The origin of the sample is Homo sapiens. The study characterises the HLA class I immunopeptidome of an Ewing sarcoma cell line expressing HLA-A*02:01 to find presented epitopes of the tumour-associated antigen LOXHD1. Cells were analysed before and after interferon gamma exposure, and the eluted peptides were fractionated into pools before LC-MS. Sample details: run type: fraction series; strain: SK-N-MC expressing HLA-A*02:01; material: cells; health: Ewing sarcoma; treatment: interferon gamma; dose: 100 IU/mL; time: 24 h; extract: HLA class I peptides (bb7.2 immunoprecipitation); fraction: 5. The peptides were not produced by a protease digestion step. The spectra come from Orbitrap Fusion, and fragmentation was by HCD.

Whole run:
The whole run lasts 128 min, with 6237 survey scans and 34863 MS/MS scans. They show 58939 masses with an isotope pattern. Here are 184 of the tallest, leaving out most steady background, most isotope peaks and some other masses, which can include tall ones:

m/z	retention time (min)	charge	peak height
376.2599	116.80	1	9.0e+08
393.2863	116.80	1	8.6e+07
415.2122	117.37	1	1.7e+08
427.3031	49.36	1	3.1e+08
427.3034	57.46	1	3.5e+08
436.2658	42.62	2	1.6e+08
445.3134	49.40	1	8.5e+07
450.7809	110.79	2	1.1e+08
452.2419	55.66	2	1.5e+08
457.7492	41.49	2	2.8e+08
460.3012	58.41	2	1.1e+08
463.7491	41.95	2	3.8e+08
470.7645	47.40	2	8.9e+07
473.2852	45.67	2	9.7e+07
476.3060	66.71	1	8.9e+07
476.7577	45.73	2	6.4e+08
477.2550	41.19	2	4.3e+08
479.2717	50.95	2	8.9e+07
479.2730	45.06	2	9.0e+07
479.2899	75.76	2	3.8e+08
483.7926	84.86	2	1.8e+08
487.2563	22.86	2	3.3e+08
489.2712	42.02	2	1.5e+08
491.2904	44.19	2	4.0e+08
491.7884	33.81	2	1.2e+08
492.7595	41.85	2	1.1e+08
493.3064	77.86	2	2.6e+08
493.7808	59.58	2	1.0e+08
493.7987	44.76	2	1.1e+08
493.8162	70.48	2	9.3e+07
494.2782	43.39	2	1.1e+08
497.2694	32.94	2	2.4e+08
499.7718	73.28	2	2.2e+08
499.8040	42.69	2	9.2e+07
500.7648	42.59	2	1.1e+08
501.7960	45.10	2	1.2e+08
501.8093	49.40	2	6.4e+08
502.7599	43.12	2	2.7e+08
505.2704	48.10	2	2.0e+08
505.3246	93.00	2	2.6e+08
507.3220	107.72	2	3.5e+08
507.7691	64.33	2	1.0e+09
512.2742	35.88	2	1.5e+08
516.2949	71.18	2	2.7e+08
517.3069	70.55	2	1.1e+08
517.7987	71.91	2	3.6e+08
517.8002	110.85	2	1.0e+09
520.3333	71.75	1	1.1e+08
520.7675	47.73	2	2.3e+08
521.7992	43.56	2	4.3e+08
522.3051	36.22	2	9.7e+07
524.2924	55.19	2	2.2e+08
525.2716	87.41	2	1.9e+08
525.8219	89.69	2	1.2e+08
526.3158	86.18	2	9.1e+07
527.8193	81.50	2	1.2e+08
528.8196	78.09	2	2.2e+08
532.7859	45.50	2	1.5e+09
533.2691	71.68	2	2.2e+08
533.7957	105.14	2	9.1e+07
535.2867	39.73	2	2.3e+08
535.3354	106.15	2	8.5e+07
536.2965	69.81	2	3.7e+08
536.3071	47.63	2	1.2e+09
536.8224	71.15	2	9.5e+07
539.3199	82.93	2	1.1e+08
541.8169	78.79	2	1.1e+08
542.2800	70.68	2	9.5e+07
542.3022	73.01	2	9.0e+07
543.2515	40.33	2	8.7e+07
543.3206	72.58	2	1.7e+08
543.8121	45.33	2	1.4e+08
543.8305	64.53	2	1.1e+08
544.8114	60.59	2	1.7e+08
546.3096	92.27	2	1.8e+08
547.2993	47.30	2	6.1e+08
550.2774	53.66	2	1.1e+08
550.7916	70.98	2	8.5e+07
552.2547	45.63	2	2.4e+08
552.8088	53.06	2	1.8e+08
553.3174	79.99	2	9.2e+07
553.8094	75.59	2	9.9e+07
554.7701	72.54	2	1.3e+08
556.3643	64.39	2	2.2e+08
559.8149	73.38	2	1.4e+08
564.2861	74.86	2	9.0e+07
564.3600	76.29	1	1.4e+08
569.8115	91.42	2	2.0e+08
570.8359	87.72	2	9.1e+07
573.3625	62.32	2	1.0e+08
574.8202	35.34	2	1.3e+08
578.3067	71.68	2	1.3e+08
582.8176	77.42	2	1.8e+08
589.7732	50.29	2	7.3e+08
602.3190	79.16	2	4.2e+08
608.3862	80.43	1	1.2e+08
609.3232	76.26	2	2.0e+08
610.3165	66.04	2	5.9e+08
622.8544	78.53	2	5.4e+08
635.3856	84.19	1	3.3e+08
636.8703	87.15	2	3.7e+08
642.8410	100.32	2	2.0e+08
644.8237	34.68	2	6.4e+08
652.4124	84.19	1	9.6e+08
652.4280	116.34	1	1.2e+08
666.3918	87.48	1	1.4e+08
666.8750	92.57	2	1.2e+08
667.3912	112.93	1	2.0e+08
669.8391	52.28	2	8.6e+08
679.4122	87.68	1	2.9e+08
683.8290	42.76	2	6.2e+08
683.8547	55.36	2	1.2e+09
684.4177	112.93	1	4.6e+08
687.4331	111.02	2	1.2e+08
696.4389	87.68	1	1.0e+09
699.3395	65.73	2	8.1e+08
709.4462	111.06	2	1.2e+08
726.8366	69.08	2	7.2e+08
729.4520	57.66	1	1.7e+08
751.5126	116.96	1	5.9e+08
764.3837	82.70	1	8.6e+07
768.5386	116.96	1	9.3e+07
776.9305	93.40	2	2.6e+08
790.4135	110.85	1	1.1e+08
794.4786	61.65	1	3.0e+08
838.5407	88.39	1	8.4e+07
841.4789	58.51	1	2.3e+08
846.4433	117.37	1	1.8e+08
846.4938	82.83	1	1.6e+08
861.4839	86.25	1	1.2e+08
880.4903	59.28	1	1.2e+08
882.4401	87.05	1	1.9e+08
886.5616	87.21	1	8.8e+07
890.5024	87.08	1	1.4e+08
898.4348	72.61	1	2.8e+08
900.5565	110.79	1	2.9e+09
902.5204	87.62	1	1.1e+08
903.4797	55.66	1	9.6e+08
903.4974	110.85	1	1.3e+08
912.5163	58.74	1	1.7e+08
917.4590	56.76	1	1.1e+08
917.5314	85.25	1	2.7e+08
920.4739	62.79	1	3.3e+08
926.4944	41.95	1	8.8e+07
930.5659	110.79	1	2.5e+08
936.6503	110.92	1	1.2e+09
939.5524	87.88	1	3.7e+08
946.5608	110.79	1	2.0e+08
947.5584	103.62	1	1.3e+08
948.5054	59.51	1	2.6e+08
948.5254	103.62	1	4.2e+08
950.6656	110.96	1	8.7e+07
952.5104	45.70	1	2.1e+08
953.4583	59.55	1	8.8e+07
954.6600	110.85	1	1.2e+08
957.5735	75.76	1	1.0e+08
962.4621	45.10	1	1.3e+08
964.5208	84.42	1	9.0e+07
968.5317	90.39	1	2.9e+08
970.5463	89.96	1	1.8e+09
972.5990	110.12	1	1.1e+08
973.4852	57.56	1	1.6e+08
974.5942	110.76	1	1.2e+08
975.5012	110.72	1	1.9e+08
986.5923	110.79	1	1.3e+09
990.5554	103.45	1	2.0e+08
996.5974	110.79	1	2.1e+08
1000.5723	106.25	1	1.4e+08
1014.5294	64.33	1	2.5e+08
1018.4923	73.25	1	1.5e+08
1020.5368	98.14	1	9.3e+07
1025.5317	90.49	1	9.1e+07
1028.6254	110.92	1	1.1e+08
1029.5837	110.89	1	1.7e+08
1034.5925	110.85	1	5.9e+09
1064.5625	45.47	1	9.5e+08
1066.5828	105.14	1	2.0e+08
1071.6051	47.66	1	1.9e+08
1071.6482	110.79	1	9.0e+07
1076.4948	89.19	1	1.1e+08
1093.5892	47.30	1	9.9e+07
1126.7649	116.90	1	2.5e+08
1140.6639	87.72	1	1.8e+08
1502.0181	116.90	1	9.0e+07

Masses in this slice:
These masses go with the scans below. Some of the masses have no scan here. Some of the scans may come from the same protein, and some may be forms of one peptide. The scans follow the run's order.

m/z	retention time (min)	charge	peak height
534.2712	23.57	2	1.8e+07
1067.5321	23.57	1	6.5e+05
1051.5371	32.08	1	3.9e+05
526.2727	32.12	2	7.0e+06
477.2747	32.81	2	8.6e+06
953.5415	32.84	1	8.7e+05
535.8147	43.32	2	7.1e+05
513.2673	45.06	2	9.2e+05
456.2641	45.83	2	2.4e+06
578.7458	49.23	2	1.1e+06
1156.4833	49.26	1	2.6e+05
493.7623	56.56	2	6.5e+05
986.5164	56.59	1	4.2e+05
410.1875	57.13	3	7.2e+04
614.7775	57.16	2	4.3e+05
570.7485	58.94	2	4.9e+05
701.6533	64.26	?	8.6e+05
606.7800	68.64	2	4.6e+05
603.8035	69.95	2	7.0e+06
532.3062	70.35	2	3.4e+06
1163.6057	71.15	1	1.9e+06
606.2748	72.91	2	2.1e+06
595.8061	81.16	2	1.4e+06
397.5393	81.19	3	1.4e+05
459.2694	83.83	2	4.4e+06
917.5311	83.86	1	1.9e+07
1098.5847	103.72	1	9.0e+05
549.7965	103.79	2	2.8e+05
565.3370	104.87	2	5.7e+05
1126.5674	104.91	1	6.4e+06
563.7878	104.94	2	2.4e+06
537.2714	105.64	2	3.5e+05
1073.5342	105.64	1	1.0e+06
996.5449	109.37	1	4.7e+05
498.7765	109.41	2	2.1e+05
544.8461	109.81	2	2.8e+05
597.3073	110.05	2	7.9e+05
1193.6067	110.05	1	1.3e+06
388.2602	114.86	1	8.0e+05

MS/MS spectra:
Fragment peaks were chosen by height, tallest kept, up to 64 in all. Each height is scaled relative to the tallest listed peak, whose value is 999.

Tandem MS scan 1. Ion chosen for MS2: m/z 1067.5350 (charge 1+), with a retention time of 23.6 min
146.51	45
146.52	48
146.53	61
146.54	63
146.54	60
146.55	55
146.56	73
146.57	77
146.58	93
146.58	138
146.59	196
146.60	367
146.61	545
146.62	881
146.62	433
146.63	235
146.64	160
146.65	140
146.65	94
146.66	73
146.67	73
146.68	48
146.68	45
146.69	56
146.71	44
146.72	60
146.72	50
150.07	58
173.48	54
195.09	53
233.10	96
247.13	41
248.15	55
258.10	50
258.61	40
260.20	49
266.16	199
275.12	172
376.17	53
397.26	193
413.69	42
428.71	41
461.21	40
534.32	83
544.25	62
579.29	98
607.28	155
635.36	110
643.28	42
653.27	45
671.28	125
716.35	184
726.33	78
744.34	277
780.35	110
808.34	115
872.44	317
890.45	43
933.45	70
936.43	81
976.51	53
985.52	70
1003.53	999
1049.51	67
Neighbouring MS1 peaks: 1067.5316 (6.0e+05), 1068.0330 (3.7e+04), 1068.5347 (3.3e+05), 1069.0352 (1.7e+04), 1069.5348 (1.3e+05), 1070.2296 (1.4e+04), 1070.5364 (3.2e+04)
Interpretation: GM[Oxidation]LDTHHKL, strong, 90%
Matched peaks: p-CH4SO = 1003.53, b8-CH4SO = 872.44, b7-CH4SO = 744.34, y3 = 397.26, b6-CH4SO = 607.28, b6 = 671.28, b7 = 808.34, y5 = 635.36, a7 = 780.35, y4 = 534.32, b8 = 936.43, y2 = 260.20, b6-H2O = 653.27, a6 = 643.28

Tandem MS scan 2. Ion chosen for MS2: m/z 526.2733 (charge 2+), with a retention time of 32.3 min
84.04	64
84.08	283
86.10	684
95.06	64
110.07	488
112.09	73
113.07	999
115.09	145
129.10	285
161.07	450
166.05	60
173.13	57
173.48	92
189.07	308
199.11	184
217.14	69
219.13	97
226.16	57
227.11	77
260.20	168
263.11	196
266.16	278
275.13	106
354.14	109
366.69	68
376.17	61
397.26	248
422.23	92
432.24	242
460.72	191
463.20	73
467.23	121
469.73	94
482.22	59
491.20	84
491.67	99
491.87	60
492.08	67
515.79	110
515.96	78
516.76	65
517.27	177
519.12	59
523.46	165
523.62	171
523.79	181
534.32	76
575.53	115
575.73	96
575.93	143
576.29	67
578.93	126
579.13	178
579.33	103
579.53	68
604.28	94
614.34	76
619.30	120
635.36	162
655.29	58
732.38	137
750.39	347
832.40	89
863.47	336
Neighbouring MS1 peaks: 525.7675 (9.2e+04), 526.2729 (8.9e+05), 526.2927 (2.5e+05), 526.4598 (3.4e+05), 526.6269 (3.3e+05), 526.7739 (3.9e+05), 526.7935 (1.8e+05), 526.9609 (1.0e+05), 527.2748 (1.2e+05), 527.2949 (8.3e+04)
Against scan 1, the neutral mass is about 16.00 Da lighter. The peaks in common include that scan's y2, y3, y4 and y5. Moved by the same mass: that scan's b6 to 655.29.
Interpretation: GMLDTHHKL, very strong, 99%
Matched peaks: imm L/I = 86.10, imm H = 110.07, a2 = 161.07, y6 = 750.39, y7 = 863.47, b2 = 189.07, imm K-NH3 = 84.08, internal HK = 266.16, y3 = 397.26, y7++ = 432.24, b8++ = 460.72, p-H2O++ = 517.27, y2 = 260.20, y5 = 635.36, y6-H2O = 732.38, internal LDTH = 467.23, internal DTH = 354.14, internal HH = 275.13, internal DTHH = 491.20, y4 = 534.32, y6-H2O++ = 366.69, internal THH = 376.17, b6 = 655.29

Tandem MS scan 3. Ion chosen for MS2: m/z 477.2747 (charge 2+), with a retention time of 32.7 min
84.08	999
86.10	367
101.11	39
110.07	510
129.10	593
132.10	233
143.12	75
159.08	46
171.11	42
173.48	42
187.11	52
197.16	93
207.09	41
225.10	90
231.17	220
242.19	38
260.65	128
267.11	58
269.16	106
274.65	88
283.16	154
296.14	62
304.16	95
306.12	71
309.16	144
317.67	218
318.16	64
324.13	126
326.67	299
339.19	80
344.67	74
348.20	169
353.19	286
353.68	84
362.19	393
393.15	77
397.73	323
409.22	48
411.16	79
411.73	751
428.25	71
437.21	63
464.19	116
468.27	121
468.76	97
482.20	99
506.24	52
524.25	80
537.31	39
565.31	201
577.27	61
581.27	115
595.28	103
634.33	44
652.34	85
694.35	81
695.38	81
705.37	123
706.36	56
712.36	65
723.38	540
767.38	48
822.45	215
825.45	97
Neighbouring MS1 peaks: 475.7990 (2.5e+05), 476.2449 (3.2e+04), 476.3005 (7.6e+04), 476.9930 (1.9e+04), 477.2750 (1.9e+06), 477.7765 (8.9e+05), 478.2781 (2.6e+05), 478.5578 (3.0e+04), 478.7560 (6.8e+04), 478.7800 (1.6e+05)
Interpretation: KLGEHSAVL, very strong, 99%
Matched peaks: imm K-NH3 = 84.08, b8++ = 411.73, b7 = 723.38, imm H = 110.07, b7++ = 362.19, imm L/I = 86.10, b6++ = 326.67, b7-H2O++ = 353.19, y1 = 132.10, y2 = 231.17, b6-H2O++ = 317.67, b8 = 822.45, b5 = 565.31, b5++ = 283.16, internal GEH = 324.13, b7-H2O = 705.37, p-H2O++ = 468.27, y8 = 825.45, p-NH3++ = 468.76, internal HS = 225.10, b5-NH3++ = 274.65, b6 = 652.34, b7-NH3++ = 353.68, a7 = 695.38, y7-H2O = 694.35, internal GEHS = 411.16, internal LG-CO = 143.12, b4 = 428.25, internal GEH-H2O = 306.12, y7 = 712.36, b6-NH3++ = 318.16, internal LGEH = 437.21, internal HSA = 296.14, internal EH = 267.11, internal SA = 159.08, b6-H2O = 634.33, internal LG = 171.11, internal HS-H2O = 207.09, a1 = 101.11, a5 = 537.31, b2 = 242.19

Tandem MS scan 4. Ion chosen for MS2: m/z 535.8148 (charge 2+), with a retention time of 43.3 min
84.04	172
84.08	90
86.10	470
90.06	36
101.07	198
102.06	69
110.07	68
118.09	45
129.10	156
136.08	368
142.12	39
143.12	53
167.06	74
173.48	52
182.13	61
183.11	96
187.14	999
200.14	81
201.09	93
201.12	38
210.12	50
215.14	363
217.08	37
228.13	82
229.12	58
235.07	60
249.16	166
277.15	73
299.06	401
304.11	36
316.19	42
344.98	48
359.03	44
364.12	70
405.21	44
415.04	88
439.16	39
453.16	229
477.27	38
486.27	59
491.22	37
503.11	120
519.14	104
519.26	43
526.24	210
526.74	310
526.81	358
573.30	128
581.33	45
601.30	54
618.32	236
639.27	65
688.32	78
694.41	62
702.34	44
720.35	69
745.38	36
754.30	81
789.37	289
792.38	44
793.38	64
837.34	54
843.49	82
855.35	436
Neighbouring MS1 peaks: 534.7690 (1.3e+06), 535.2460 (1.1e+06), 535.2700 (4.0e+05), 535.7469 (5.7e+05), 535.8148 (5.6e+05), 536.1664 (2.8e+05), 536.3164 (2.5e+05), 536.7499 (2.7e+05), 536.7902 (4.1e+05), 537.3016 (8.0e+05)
Interpretation: no reliable match

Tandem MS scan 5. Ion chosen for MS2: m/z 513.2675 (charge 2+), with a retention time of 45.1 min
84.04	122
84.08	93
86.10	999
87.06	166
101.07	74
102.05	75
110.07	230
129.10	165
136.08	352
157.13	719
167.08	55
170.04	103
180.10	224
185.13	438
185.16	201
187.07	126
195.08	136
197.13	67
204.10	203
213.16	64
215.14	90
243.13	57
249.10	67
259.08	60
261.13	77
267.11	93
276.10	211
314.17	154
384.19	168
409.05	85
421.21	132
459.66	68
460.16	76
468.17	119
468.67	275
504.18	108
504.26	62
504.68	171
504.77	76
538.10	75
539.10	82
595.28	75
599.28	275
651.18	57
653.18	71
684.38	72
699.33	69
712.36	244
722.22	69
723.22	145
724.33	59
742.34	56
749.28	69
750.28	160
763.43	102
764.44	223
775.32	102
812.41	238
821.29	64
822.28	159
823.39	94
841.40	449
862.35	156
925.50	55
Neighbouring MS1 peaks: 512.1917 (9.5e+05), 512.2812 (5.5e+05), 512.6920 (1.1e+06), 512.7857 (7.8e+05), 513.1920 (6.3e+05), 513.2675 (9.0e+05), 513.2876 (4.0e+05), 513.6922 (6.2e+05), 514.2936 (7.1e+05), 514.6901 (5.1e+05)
Interpretation: ALELSQHEV, moderate, 80%; else something else, very weak, 20%
Matched peaks: imm L/I = 86.10, a2 = 157.13, y7 = 841.40, b2 = 185.13, y5 = 599.28, y6 = 712.36, imm H = 110.07, y3 = 384.19, b3 = 314.17, y7++ = 421.21, imm E-H2O = 84.04, y7-H2O = 823.39, p-H2O++ iso1 = 504.77, imm E = 102.05, imm Q = 101.07, p-H2O++ = 504.26

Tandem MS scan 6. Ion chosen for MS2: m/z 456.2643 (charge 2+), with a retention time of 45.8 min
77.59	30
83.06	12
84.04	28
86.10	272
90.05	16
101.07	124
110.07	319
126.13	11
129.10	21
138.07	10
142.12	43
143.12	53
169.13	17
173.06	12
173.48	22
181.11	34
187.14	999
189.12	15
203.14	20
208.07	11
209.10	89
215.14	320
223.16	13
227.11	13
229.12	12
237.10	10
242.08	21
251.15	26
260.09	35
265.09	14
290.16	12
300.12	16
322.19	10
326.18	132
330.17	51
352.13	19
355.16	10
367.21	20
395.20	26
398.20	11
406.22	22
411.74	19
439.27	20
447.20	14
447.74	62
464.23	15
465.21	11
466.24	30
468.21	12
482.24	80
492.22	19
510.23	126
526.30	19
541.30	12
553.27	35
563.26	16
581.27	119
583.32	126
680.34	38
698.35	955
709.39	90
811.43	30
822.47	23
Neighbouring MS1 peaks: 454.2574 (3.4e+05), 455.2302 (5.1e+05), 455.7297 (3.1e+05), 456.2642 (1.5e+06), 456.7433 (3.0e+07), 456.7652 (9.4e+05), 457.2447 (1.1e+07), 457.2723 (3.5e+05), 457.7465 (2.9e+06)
Interpretation: KLPDSPALA, moderate, 80%; else something else, very weak, 20%
Matched peaks: imm L/I = 86.10, b7 = 709.39, b8 = 822.47, y2 = 203.14, b8++ = 411.74, y1 = 90.05, b5 = 541.30
Looks chimeric with: TLDGSLHAV, 2+, precursor 456.74. Ions: y2 = 189.12, b2 = 215.14, y3 = 326.18, b3 = 330.17, y4 = 439.27, y5 = 526.30, y6 = 583.32, y7 = 698.35, y8 = 811.43

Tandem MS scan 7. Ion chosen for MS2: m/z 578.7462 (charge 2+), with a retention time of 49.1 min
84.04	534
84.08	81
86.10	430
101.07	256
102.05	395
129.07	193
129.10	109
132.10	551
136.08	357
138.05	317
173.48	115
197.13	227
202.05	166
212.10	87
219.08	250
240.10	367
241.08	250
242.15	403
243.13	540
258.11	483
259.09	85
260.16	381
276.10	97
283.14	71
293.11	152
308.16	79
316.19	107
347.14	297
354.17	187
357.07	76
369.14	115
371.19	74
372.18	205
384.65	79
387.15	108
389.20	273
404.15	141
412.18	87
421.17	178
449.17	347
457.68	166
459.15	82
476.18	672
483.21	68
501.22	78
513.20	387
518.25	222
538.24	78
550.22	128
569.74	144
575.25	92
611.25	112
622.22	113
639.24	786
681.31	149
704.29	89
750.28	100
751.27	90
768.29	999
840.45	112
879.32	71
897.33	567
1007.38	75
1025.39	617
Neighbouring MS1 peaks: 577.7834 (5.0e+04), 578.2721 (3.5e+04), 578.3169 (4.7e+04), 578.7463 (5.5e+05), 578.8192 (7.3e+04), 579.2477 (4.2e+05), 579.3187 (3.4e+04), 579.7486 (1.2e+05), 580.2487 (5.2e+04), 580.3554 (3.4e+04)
Interpretation: AM[Oxidation]QEYEEQL, very strong, 99%
Matched peaks: b6 = 768.29, b5 = 639.24, b4 = 476.18, b8 = 1025.39, b7 = 897.33, y1 = 132.10, y2-NH3 = 243.13, imm E-H2O = 84.04, internal QE = 258.11, imm L/I = 86.10, y2-H2O = 242.15, imm E = 102.05, y2 = 260.16, internal QE-H2O = 240.10, imm Y = 136.08, b3 = 347.14, y3 = 389.20, imm Q = 101.07, internal EE-H2O = 241.08, b2 = 219.08, y4 = 518.25, y3-NH3 = 372.18, internal QEY = 421.17, internal EY = 293.11, y5 = 681.31, p-H2O++ = 569.74, internal QEYE = 550.22, internal EEQ-H2O = 369.14, b5-NH3 = 622.22, a5 = 611.25, internal EEQ = 387.15, b6-H2O = 750.28, internal M[Oxidation]Q = 276.10, b5-CH4SO = 575.25, b6-NH3 = 751.27, b6-CH4SO = 704.29, b4-CH4SO = 412.18, internal EE = 259.09, b4-NH3 = 459.15, y4-NH3 = 501.22, b8-H2O = 1007.38, y3-H2O = 371.19, b7-H2O = 879.32, b3-CH4SO = 283.14

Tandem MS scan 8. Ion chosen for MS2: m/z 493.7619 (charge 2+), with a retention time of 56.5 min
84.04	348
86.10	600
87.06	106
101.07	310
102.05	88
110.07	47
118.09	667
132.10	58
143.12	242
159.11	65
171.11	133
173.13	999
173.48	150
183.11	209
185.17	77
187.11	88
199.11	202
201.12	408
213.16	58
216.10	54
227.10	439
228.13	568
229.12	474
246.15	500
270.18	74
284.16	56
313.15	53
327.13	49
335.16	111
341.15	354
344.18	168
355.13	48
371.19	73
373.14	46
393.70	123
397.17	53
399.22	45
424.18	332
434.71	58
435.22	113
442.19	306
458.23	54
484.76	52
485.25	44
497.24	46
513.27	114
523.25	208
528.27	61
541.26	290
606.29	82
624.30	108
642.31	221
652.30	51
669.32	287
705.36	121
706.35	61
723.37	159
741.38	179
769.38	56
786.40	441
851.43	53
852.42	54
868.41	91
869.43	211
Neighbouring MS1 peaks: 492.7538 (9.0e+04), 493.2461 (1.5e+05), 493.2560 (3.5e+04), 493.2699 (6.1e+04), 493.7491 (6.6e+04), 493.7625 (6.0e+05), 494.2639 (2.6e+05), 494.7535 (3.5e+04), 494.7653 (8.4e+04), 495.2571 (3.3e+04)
Interpretation: SLPENTVQV, very strong, 99%
Matched peaks: a2 = 173.13, y1 = 118.09, imm L/I = 86.10, y2-H2O = 228.13, y2 = 246.15, y2-NH3 = 229.12, y7 = 786.40, internal PE = 227.10, b2 = 201.12, internal PEN = 341.15, imm E-H2O = 84.04, imm Q = 101.07, internal PENT = 442.19, b5 = 541.26, internal PENTVQ = 669.32, b6 = 642.31, b8 = 869.43, b2-H2O = 183.11, b5-H2O = 523.25, internal PE-CO = 199.11, b7 = 741.38, b7-H2O = 723.37, a5 = 513.27, b6-H2O = 624.30, imm N = 87.06, imm E = 102.05, a3 = 270.18, y7-NH3 = 769.38, internal NT = 216.10, b8-NH3 = 852.42, b8-H2O = 851.43, p-H2O++ = 484.76, p-NH3++ = 485.25
Looks chimeric with: GLVEENPEV, 2+, precursor 493.25. Ions: b2 = 171.11, y3 = 344.18, b4 = 399.22, y4 = 458.23, b5 = 528.27, b8 = 868.41

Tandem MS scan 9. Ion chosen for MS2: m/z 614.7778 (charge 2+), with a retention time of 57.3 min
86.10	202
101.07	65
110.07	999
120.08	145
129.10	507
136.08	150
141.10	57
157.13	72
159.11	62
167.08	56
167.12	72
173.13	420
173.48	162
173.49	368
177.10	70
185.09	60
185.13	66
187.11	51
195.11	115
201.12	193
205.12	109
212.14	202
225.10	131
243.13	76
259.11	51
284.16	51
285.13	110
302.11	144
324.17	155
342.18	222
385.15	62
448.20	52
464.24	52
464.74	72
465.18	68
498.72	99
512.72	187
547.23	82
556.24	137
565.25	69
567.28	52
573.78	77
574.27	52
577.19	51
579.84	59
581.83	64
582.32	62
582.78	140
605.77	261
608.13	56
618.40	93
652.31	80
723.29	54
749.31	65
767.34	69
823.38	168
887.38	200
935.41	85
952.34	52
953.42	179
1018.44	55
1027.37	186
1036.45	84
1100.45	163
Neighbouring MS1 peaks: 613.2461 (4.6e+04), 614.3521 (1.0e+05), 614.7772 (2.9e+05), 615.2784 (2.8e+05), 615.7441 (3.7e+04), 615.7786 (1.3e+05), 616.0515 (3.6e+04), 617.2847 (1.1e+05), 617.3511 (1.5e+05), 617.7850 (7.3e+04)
Interpretation: KM[Oxidation]WDYFHSV, very strong, 99%
Matched peaks: imm H = 110.07, p-H2O++ = 605.77, y3 = 342.18, b2-CH4SO = 212.14, b6 = 887.38, b7++ = 512.72, y7 = 953.42, b6-CH4SO = 823.38, y8 = 1100.45, y3-H2O = 324.17, imm Y = 136.08, imm F = 120.08, internal WD = 302.11, p-CH4SO++ = 582.78, b8++ = 556.24, internal HS = 225.10, internal FH = 285.13, y2 = 205.12, y7-H2O = 935.41, y8-CH4SO = 1036.45, b8-H2O++ = 547.23, y5 = 652.31, y6 = 767.34, internal WDY = 465.18, internal YFH = 448.20, y2-H2O = 187.11, b2-NH3 = 259.11

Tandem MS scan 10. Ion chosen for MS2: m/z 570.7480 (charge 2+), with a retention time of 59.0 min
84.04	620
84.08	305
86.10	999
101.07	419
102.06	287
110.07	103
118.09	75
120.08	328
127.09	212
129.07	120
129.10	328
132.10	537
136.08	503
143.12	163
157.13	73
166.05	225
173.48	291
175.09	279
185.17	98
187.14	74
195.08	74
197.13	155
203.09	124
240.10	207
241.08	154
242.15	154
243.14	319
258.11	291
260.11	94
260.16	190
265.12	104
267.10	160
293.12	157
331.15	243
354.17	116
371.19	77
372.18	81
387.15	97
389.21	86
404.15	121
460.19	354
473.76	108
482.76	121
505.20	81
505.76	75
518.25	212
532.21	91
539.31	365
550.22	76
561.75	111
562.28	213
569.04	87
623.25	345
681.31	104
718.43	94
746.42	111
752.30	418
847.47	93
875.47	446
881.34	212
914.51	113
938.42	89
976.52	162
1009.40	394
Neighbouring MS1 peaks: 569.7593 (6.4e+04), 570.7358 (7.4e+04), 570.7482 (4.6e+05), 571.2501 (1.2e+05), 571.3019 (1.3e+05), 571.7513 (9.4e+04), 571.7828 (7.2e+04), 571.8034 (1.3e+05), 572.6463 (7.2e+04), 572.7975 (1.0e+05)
Against scan 7, the neutral mass is about 16.00 Da lighter. The peaks in common include scan 7's y1, y2, y3, y4 and y5. Shifted by that mass: that scan's b2 to 203.09, b3 to 331.15, b4 to 460.19, b5 to 623.25, b6 to 752.30.
Interpretation: AMQEYEEQL, very strong, 99%
Matched peaks: imm L/I = 86.10, imm E-H2O = 84.04, y1 = 132.10, imm Y = 136.08, imm Q = 101.07, b6 = 752.30, b8 = 1009.40, b4 = 460.19, b5 = 623.25, y2-NH3 = 243.14, internal QE = 258.11, imm E = 102.06, a2 = 175.09, b3 = 331.15, b7 = 881.34, y4 = 518.25, internal QE-H2O = 240.10, y2 = 260.16, internal EY = 293.12, y2-H2O = 242.15, b2 = 203.09, p-H2O++ = 561.75, internal EY-CO = 265.12, y5 = 681.31, internal EEQ = 387.15, internal MQ = 260.11, y7 = 938.42, y3 = 389.21, y3-NH3 = 372.18, y3-H2O = 371.19, internal QEYE = 550.22

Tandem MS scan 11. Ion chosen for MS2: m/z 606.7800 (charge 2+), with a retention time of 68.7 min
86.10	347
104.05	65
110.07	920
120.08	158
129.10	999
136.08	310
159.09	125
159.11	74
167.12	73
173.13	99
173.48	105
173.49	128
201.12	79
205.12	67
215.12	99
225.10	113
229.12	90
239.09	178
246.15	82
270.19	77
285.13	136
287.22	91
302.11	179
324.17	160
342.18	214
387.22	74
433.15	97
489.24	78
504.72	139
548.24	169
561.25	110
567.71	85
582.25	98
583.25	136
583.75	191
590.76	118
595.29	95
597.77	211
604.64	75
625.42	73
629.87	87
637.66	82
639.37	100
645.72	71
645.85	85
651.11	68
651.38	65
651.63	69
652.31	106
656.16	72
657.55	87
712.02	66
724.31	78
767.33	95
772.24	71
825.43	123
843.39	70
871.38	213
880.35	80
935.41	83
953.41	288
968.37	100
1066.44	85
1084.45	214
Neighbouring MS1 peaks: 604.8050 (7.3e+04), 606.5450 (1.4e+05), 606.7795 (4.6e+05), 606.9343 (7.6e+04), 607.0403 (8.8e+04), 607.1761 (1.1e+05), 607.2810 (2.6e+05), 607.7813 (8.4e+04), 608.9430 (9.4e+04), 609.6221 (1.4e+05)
Against scan 9, this peptide measures about 16.00 Da lighter. The peaks in common include that scan's y2, y3, y5, y6 and y7. Shifted by that mass, divided by the ion's charge: scan 9's b6 to 871.38, b7++ to 504.72, b8++ to 548.24, y8 to 1084.45.
Interpretation: KMWDYFHSV, very strong, 99%
Matched peaks: imm H = 110.07, imm Y = 136.08, y7 = 953.41, y3 = 342.18, y8 = 1084.45, b6 = 871.38, p-H2O++ = 597.77, internal WD = 302.11, b8++ = 548.24, y3-H2O = 324.17, imm F = 120.08, b7++ = 504.72, internal FH = 285.13, imm W = 159.09, internal HS = 225.10, b4 = 561.25, y5 = 652.31, internal MWD = 433.15, y6 = 767.33, y8-H2O = 1066.44, y7-H2O = 935.41, y4 = 489.24, b5 = 724.31, a6 = 843.39, y2 = 205.12, imm M = 104.05

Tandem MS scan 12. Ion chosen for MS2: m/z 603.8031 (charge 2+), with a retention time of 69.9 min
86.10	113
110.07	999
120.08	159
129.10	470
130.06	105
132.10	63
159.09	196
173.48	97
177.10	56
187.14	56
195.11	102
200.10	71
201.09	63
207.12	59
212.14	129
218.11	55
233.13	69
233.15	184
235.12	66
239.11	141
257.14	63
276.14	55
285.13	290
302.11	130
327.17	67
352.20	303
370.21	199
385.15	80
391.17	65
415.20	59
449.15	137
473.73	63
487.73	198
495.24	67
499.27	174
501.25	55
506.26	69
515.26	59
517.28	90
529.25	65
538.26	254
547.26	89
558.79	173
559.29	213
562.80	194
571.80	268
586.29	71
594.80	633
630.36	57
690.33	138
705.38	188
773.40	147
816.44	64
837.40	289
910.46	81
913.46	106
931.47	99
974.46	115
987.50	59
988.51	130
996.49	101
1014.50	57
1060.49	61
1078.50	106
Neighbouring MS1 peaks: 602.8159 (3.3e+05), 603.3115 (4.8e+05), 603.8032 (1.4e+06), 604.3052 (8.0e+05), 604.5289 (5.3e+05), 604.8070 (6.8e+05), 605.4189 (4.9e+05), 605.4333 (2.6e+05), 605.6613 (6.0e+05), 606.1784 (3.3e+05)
Interpretation: KM[Oxidation]DWIFHTI, very strong, 99%
Matched peaks: imm H = 110.07, p-H2O++ = 594.80, y3-H2O = 352.20, internal FH = 285.13, b6 = 837.40, p-CH4SO++ = 571.80, b8++ = 538.26, y3 = 370.21, b7++ = 487.73, imm W = 159.09, y2 = 233.15, y4-H2O = 499.27, imm F = 120.08, b6-CH4SO = 773.40, internal HT = 239.11, b5 = 690.33, internal M[Oxidation]DW = 449.15, internal DW = 302.11, b2-CH4SO = 212.14, b7 = 974.46, imm L/I = 86.10, y8 = 1078.50, y7-H2O = 913.46, y7 = 931.47, y4 = 517.28, b7-CH4SO = 910.46, b3-CH4SO = 327.17, b3 = 391.17, b8-H2O++ = 529.25, y6 = 816.44, y1 = 132.10, internal FH-CO = 257.14, y8-H2O = 1060.49, internal DWI = 415.20, y8-CH4SO = 1014.50, y5 = 630.36, b2 = 276.14

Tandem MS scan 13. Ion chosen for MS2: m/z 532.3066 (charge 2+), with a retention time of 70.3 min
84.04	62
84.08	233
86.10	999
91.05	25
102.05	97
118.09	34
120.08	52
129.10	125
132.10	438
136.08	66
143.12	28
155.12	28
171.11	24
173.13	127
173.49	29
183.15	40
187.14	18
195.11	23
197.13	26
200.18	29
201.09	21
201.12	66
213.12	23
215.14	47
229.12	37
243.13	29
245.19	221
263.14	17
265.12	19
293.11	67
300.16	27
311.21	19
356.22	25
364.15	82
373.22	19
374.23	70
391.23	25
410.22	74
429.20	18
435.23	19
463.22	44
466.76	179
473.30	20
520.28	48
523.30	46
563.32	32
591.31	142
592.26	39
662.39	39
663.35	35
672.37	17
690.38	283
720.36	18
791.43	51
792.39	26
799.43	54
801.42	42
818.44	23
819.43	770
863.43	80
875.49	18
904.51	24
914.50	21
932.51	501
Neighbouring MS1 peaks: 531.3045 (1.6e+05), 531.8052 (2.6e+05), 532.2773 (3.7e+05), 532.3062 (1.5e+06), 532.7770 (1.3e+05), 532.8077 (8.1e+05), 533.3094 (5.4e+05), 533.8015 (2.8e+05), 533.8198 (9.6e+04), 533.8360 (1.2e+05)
Interpretation: KVYEAVELL, very strong, 99%
Matched peaks: imm L/I = 86.10, b7 = 819.43, b8 = 932.51, y1 = 132.10, b6 = 690.38, imm K-NH3 = 84.08, y2 = 245.19, b8++ = 466.76, b5 = 591.31, imm E = 102.05, internal YEA = 364.15, b7++ = 410.22, y3 = 374.23, internal YE = 293.11, internal VE-CO = 201.12, imm Y = 136.08, imm E-H2O = 84.04, a7 = 791.43, b4 = 520.28, internal EL-CO = 215.14, p-H2O++ = 523.30, internal VYEA = 463.22, b7-H2O = 801.42, a6 = 662.39, internal VE = 229.12, a5 = 563.32, a2 = 200.18, internal EL = 243.13, internal AV-CO = 143.12, internal EAV = 300.16, b3 = 391.23, y3-H2O = 356.22, internal AV = 171.11, a8 = 904.51, b8-H2O = 914.50, internal EA = 201.09, y4 = 473.30, b3-H2O = 373.22, internal YE-CO = 265.12, internal EAVE = 429.20, b6-H2O = 672.37, internal VY = 263.14

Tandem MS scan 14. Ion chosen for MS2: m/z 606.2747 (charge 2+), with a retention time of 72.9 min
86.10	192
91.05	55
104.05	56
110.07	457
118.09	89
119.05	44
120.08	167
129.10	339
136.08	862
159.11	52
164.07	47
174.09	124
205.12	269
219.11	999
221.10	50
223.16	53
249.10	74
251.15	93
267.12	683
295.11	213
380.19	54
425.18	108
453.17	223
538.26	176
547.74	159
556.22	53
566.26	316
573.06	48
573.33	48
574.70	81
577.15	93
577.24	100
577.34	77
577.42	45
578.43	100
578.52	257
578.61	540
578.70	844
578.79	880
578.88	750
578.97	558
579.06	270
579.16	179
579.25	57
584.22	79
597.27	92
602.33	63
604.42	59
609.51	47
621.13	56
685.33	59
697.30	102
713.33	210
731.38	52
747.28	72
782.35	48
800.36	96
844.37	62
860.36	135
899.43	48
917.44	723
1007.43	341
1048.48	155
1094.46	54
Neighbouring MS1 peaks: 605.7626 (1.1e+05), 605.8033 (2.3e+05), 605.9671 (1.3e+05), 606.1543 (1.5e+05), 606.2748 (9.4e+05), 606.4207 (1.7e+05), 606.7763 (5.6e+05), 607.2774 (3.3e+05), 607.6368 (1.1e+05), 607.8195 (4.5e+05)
Interpretation: YMGEEHLFSV, very strong, 99%
Matched peaks: imm Y = 136.08, y8 = 917.44, a2 = 267.12, imm H = 110.07, b8 = 1007.43, y2 = 205.12, internal GEEH = 453.17, b2 = 295.11, imm L/I = 86.10, imm F = 120.08, b9++ = 547.74, y9 = 1048.48, b7 = 860.36, p-H2O++ = 597.27, y1 = 118.09, b6 = 747.28, y5 = 602.33, imm M = 104.05, b9 = 1094.46, internal EHL = 380.19, y6 = 731.38, y8-H2O = 899.43

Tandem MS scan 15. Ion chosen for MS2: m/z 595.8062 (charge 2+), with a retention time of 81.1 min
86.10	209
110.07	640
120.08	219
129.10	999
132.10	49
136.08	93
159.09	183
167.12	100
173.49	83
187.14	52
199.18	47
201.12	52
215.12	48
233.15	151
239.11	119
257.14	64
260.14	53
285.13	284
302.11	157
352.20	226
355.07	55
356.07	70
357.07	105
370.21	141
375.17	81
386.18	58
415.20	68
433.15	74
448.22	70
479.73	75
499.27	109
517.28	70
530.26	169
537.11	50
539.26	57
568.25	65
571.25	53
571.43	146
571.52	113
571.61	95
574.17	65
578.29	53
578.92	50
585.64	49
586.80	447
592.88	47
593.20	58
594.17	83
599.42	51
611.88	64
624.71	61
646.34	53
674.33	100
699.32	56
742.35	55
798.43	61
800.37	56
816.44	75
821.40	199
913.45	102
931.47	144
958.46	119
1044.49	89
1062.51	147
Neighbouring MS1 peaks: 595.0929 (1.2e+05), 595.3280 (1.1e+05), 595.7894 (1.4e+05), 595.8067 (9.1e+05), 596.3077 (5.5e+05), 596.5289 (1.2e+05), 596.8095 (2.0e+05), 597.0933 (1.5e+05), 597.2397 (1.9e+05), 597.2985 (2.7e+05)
Against scan 12, the neutral mass is about 15.99 Da lighter. Shared peaks include scan 12's y1, y2, y3, y4, y6 and y7. Moved by the same mass: scan 12's b2 to 260.14, b3 to 375.17, b5 to 674.33, b6 to 821.40, b7 to 958.46.
Interpretation: KMDWIFHTI, very strong, 99%
Matched peaks: imm H = 110.07, p-H2O++ = 586.80, internal FH = 285.13, y3-H2O = 352.20, imm F = 120.08, imm L/I = 86.10, b6 = 821.40, imm W = 159.09, b8++ = 530.26, internal DW = 302.11, y2 = 233.15, y8 = 1062.51, y7 = 931.47, y3 = 370.21, internal HT = 239.11, b7 = 958.46, y4-H2O = 499.27, y7-H2O = 913.45, b5 = 674.33, y8-H2O = 1044.49, b3 = 375.17, b7++ = 479.73, y6 = 816.44, internal MDW = 433.15, y4 = 517.28, internal DWI = 415.20, internal FH-CO = 257.14, y6-H2O = 798.43, internal FHT = 386.18, b2 = 260.14, a5 = 646.34, y1 = 132.10

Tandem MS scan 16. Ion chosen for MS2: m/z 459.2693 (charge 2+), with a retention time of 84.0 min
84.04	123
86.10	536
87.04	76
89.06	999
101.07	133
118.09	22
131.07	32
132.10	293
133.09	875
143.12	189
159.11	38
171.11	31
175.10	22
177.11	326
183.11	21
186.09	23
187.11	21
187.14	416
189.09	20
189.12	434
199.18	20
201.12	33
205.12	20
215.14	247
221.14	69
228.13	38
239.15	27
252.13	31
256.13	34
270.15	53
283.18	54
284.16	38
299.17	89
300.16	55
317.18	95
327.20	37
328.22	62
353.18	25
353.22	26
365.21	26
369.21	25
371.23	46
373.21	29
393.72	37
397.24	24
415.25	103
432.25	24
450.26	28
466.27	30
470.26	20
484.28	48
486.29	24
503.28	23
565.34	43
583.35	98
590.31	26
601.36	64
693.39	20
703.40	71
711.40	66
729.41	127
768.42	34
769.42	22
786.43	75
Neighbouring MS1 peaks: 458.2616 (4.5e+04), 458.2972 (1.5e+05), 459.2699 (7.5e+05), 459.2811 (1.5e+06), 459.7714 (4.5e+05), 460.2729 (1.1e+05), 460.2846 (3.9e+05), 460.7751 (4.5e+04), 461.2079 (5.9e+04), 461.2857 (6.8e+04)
Interpretation: TLLSSVQGL, very strong, 99%
Matched peaks: imm L/I = 86.10, y2 = 189.12, a2 = 187.14, y1 = 132.10, b2 = 215.14, imm Q = 101.07, b7 = 729.41, imm Q-NH3 = 84.04, b4 = 415.25, b6-H2O = 583.35, y3 = 317.18, y3-H2O = 299.17, b8 = 786.43, y7 = 703.40, b7-H2O = 711.40, b6 = 601.36, b3 = 328.22, y3-NH3 = 300.16, b5-H2O = 484.28, internal VQ = 228.13, internal SV-CO = 159.11, b8-H2O = 768.42, internal LS = 201.12, y2-H2O = 171.11, p-H2O++ = 450.26, y6 = 590.31, b4-H2O = 397.24, internal QG = 186.09, y5 = 503.28, internal SV = 187.11, internal LS-H2O = 183.11

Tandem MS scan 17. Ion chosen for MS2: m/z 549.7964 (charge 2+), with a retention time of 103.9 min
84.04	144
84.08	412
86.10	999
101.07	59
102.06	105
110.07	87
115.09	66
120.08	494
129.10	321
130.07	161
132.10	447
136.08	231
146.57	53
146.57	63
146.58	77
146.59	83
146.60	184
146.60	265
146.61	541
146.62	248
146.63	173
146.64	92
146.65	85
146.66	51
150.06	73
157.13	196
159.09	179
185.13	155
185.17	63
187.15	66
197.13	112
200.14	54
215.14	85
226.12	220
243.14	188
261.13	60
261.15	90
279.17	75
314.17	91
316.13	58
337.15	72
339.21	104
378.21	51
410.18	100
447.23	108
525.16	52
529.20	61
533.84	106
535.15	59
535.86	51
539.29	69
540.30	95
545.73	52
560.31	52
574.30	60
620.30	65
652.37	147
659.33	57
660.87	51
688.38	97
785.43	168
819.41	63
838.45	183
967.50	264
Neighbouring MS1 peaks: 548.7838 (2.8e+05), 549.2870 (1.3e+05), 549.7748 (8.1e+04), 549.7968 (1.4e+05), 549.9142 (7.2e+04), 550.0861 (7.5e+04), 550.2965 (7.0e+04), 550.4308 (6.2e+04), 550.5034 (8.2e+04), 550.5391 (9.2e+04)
Interpretation: ALEPQLWEL, very strong, 99%
Matched peaks: imm L/I = 86.10, y1 = 132.10, b8 = 967.50, a2 = 157.13, y2-H2O = 243.14, b7 = 838.45, imm W = 159.09, y6 = 785.43, b2 = 185.13, b6 = 652.37, imm E-H2O = 84.04, y3 = 447.23, imm E = 102.06, internal PQL = 339.21, b3 = 314.17, y2 = 261.15, b5 = 539.29, imm Q = 101.07, y4 = 560.31

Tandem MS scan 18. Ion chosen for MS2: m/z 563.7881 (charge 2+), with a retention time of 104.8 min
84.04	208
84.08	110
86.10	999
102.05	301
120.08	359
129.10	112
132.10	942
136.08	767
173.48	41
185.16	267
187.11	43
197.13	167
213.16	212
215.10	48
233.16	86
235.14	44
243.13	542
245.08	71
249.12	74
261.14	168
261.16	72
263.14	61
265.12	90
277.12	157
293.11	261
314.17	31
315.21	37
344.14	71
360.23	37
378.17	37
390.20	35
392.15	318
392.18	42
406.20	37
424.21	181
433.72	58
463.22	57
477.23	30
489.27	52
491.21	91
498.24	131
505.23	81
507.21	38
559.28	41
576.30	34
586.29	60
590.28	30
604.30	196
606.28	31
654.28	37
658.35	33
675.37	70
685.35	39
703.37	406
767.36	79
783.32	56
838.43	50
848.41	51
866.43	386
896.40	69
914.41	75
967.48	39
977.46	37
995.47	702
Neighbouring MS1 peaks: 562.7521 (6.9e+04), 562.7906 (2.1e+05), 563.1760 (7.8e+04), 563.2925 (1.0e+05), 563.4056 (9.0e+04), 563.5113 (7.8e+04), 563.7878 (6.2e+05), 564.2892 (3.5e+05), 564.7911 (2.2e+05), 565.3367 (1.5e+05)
Interpretation: VLFEDVYEL, very strong, 99%
Matched peaks: imm L/I = 86.10, y1 = 132.10, imm Y = 136.08, b8 = 995.47, y2-H2O = 243.13, b6 = 703.37, b7 = 866.43, imm F = 120.08, internal FED = 392.15, imm E = 102.05, a2 = 185.16, internal YE = 293.11, b2 = 213.16, imm E-H2O = 84.04, b5 = 604.30, y3 = 424.21, y2 = 261.14, internal FE = 277.12, internal FEDV = 491.21, internal YE-CO = 265.12, internal LF-CO = 233.16, internal LFED = 505.23, y7 = 914.41, internal FE-CO = 249.12, internal LF = 261.16, internal EDV = 344.14, internal ED = 245.08, a6 = 675.37, y7-H2O = 896.40, internal VY = 263.14, b5-H2O = 586.29, b4 = 489.27, a7 = 838.43, internal DV = 215.10, internal VY-CO = 235.14, internal DV-CO = 187.11, internal VYE = 392.18, a8 = 967.48, b6-H2O = 685.35, internal EDVY = 507.21, b8-H2O = 977.46, internal DVY = 378.17, b3 = 360.23, y3-H2O = 406.20, internal LFE = 390.20, a5 = 576.30

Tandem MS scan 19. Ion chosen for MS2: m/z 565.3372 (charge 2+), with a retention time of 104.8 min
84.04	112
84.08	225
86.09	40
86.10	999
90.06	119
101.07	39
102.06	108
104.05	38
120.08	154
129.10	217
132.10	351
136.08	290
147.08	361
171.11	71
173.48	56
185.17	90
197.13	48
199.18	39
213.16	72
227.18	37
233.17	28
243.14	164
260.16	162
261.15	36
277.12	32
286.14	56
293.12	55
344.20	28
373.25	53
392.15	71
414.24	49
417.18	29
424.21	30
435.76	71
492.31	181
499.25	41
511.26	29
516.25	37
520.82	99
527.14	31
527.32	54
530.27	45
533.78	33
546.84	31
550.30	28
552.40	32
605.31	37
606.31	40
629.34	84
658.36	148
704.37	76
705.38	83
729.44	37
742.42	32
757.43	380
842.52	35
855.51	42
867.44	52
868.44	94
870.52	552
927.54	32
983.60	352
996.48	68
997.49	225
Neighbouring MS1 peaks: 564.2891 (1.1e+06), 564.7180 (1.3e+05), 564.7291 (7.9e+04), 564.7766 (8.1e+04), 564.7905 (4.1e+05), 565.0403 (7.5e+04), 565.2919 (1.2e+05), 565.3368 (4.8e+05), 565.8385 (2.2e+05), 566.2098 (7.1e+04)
Interpretation: KLGDLMVLLGA, very strong, 99%
Matched peaks: imm L/I = 86.10, b8 = 870.52, b7 = 757.43, y2 = 147.08, b9 = 983.60, imm K-NH3 = 84.08, b9++ = 492.31, y3 = 260.16, b6 = 658.36, y1 = 90.06, b10++ = 520.82, internal VL-CO = 185.17, internal VL = 213.16, b8++ = 435.76, internal LG = 171.11, internal LGD = 286.14, b5 = 527.32, y4 = 373.25, b4 = 414.24, internal LL-CO = 199.18, imm M = 104.05, a7 = 729.44, internal LL = 227.18, a8 = 842.52, internal GDLM = 417.18, internal LMV = 344.20

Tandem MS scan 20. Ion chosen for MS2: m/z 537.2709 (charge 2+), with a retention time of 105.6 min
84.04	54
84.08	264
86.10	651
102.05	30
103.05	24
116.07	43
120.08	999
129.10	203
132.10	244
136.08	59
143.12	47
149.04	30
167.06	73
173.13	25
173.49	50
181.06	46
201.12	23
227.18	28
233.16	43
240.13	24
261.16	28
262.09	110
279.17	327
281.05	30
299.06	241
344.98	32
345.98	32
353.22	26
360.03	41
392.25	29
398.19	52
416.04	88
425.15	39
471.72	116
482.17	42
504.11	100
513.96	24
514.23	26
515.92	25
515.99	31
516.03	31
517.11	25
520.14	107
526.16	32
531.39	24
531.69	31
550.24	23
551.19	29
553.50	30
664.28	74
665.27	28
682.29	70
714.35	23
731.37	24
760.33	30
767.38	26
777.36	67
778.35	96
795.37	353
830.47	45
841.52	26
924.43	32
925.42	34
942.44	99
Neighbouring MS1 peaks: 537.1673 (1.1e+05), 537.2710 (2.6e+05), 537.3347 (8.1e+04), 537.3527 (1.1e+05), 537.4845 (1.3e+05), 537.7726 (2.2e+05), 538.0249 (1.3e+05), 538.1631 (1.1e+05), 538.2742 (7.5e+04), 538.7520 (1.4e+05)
Interpretation: NM[Oxidation]YGSILFL, very strong, 99%
Matched peaks: imm F = 120.08, imm L/I = 86.10, b7 = 795.37, y2 = 279.17, y1 = 132.10, b2 = 262.09, b8 = 942.44, b7-NH3 = 778.35, b6-H2O = 664.28, b6 = 682.29, b7-H2O = 777.36, imm Y = 136.08, b4 = 482.17, b3 = 425.15, b8-NH3 = 925.42, b8-H2O = 924.43, y3 = 392.25, b5-H2O = 551.19, y2-H2O = 261.16, internal IL = 227.18, a7 = 767.38, internal SI-CO = 173.13, b7-CH4SO = 731.37, internal SI = 201.12

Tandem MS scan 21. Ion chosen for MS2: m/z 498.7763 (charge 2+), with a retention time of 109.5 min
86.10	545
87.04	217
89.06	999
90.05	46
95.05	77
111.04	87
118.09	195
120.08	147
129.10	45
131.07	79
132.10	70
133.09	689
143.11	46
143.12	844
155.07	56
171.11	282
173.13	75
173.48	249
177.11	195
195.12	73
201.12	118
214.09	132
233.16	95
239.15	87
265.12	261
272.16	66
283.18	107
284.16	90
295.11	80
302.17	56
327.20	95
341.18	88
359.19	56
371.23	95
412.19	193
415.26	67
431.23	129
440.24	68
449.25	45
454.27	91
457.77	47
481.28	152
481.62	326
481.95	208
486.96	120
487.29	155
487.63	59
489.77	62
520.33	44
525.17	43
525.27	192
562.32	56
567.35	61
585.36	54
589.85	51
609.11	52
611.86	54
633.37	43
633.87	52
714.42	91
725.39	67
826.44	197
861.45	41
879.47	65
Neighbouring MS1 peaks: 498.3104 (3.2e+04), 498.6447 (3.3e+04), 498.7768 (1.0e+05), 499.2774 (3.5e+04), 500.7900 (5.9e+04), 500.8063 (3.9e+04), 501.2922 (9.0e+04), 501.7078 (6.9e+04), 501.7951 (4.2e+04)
Interpretation: GITSILFM[Oxidation]V, very strong, 99%
Matched peaks: a2 = 143.12, imm L/I = 86.10, b2 = 171.11, y2 = 265.12, y7 = 826.44, y1 = 118.09, y3 = 412.19, y4 = 525.27, imm F = 120.08, y2-CH4SO = 201.12, b7-H2O = 714.42, b5-H2O = 454.27, internal ITS-H2O = 284.16, b4-H2O = 341.18, y6 = 725.39, internal ITSI = 415.26, b3 = 272.16, b8 = 879.47, p-H2O++ = 489.77, b6-H2O = 567.35, internal ITS = 302.17, b4 = 359.19, b6 = 585.36, b8-H2O = 861.45

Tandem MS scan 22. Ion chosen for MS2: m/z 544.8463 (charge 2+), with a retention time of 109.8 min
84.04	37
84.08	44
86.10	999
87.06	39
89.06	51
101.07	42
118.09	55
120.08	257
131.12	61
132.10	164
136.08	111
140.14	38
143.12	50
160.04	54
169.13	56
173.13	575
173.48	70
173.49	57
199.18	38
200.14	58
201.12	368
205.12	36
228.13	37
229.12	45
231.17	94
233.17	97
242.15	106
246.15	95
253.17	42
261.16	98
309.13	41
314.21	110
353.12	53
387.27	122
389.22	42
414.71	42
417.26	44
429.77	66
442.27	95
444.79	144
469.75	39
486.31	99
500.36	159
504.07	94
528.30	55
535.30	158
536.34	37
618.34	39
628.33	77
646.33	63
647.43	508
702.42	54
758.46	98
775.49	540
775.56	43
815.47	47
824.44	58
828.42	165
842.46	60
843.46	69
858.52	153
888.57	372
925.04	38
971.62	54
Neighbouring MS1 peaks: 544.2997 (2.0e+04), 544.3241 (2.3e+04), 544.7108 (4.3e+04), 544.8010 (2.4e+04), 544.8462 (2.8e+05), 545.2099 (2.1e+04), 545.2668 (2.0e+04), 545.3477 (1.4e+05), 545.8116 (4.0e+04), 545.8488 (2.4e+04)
Interpretation: SLLQFLRLV, very strong, 99%
Matched peaks: imm L/I = 86.10, a2 = 173.13, y6 = 775.49, y5 = 647.43, y7 = 888.57, b2 = 201.12, imm F = 120.08, y4 = 500.36, b7 = 858.52, y7++ = 444.79, y3 = 387.27, b3 = 314.21, internal LQ = 242.15, b8++ = 486.31, y6-NH3 = 758.46, internal FL = 261.16, internal FL-CO = 233.17, b4 = 442.27, y2 = 231.17, b7++ = 429.77, y1 = 118.09, b8 = 971.62, b6 = 702.42, internal FLR = 417.26, imm Q = 101.07, internal LQF = 389.22, imm Q-NH3 = 84.04

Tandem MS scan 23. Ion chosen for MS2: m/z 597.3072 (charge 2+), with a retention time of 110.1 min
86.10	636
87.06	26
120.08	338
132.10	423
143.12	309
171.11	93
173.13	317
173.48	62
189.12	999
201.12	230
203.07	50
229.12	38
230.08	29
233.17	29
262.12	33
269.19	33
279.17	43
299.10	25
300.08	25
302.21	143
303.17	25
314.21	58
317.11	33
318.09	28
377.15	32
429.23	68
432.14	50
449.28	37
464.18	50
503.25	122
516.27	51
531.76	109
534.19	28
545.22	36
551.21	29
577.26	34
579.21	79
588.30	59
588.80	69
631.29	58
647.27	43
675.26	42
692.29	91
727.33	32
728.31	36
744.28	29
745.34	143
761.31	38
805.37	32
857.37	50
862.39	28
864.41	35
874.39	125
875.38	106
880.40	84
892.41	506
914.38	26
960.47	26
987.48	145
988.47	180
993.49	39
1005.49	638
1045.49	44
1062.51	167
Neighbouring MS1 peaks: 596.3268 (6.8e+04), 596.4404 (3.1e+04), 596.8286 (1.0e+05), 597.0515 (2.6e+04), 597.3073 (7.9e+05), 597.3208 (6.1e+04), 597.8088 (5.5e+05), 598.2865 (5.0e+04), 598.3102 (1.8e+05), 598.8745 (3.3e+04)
Interpretation: SLLDSDNFIGL, very strong, 99%
Matched peaks: y2 = 189.12, b9 = 1005.49, imm L/I = 86.10, b8 = 892.41, y1 = 132.10, imm F = 120.08, a2 = 173.13, b2 = 201.12, b9-NH3 = 988.47, b10 = 1062.51, b9-H2O = 987.48, b7 = 745.34, y3 = 302.21, b8-H2O = 874.39, b8-NH3 = 875.38, y2-H2O = 171.11, y8 = 880.40, p-H2O++ iso1 = 588.80, b4 = 429.23, p-H2O++ = 588.30, b3 = 314.21, b6 = 631.29, b5 = 516.27, internal SDNF = 464.18, internal DS = 203.07, internal DSDN = 432.14, b10-NH3 = 1045.49, y9 = 993.49, internal LD = 229.12, y4 = 449.28, b7-NH3 = 728.31, a8 = 864.41, internal NF = 262.12, internal SDN = 317.11, b7-H2O = 727.33, internal DNF = 377.15, internal DN = 230.08, y8-H2O = 862.39, internal DSD = 318.09, imm N = 87.06, internal DSD-H2O = 300.08, internal SDN-H2O = 299.10

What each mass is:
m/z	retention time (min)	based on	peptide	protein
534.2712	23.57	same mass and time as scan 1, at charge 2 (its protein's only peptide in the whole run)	GM[Oxidation]LDTHHKL	EIF5 (rests on one peptide)
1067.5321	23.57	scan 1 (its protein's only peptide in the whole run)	GM[Oxidation]LDTHHKL	EIF5 (rests on one peptide)
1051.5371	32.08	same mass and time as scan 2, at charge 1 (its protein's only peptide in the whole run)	GMLDTHHKL	EIF5 (rests on one peptide)
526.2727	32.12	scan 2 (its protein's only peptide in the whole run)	GMLDTHHKL	EIF5 (rests on one peptide)
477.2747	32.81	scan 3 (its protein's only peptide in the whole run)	KLGEHSAVL	PAX7 (rests on one peptide)
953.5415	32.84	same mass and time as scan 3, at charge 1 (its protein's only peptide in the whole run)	KLGEHSAVL	PAX7 (rests on one peptide)
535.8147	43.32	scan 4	not assigned	-
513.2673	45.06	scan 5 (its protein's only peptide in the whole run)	ALELSQHEV (uncertain)	ARHGAP17, if the peptide is right (rests on one peptide)
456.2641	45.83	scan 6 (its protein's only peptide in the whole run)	KLPDSPALA (uncertain)	STIM1, if the peptide is right (rests on one peptide)
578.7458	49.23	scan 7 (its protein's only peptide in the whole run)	AM[Oxidation]QEYEEQL	CHD2 (rests on one peptide)
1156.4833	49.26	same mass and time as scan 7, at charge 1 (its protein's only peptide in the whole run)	AM[Oxidation]QEYEEQL	CHD2 (rests on one peptide)
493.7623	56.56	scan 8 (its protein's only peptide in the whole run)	SLPENTVQV	LRRFIP1 (rests on one peptide)
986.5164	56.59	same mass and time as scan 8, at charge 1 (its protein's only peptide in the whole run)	SLPENTVQV	LRRFIP1 (rests on one peptide)
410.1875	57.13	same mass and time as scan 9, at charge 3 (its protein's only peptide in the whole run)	KM[Oxidation]WDYFHSV	ENPP3 (rests on one peptide)
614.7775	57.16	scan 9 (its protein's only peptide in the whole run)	KM[Oxidation]WDYFHSV	ENPP3 (rests on one peptide)
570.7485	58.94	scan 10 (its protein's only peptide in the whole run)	AMQEYEEQL	CHD2 (rests on one peptide)
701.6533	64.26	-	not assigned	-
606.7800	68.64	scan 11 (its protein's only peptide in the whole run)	KMWDYFHSV	ENPP3 (rests on one peptide)
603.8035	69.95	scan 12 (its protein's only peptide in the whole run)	KM[Oxidation]DWIFHTI	PIK3CA (rests on one peptide)
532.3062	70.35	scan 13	KVYEAVELL	GEMIN5
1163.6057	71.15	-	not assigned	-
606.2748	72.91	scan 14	YMGEEHLFSV	HSPH1
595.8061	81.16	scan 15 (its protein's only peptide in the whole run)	KMDWIFHTI	PIK3CA (rests on one peptide)
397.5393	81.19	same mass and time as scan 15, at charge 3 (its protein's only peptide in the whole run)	KMDWIFHTI	PIK3CA (rests on one peptide)
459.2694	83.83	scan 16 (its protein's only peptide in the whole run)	TLLSSVQGL	TRAPPC13 (rests on one peptide)
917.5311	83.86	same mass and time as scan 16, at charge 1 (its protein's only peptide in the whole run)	TLLSSVQGL	TRAPPC13 (rests on one peptide)
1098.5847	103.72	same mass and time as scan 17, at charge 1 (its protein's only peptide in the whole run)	ALEPQLWEL	LPCAT4 (rests on one peptide)
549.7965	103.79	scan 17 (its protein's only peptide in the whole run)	ALEPQLWEL	LPCAT4 (rests on one peptide)
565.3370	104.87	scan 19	KLGDLMVLLGA	DHX37
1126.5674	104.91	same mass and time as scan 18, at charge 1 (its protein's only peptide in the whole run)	VLFEDVYEL	CASK (rests on one peptide)
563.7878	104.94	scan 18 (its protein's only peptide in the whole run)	VLFEDVYEL	CASK (rests on one peptide)
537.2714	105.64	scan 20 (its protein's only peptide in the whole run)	NM[Oxidation]YGSILFL	LPAR6 (rests on one peptide)
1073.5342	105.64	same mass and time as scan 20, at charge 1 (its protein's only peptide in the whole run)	NM[Oxidation]YGSILFL	LPAR6 (rests on one peptide)
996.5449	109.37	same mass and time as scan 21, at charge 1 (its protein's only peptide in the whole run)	GITSILFM[Oxidation]V	GNA12 (rests on one peptide)
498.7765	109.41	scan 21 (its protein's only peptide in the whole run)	GITSILFM[Oxidation]V	GNA12 (rests on one peptide)
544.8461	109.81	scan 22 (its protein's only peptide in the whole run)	SLLQFLRLV	HDDC2 (rests on one peptide)
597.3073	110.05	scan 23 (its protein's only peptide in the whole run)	SLLDSDNFIGL	SERINC3 (rests on one peptide)
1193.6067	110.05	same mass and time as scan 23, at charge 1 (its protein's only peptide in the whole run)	SLLDSDNFIGL	SERINC3 (rests on one peptide)
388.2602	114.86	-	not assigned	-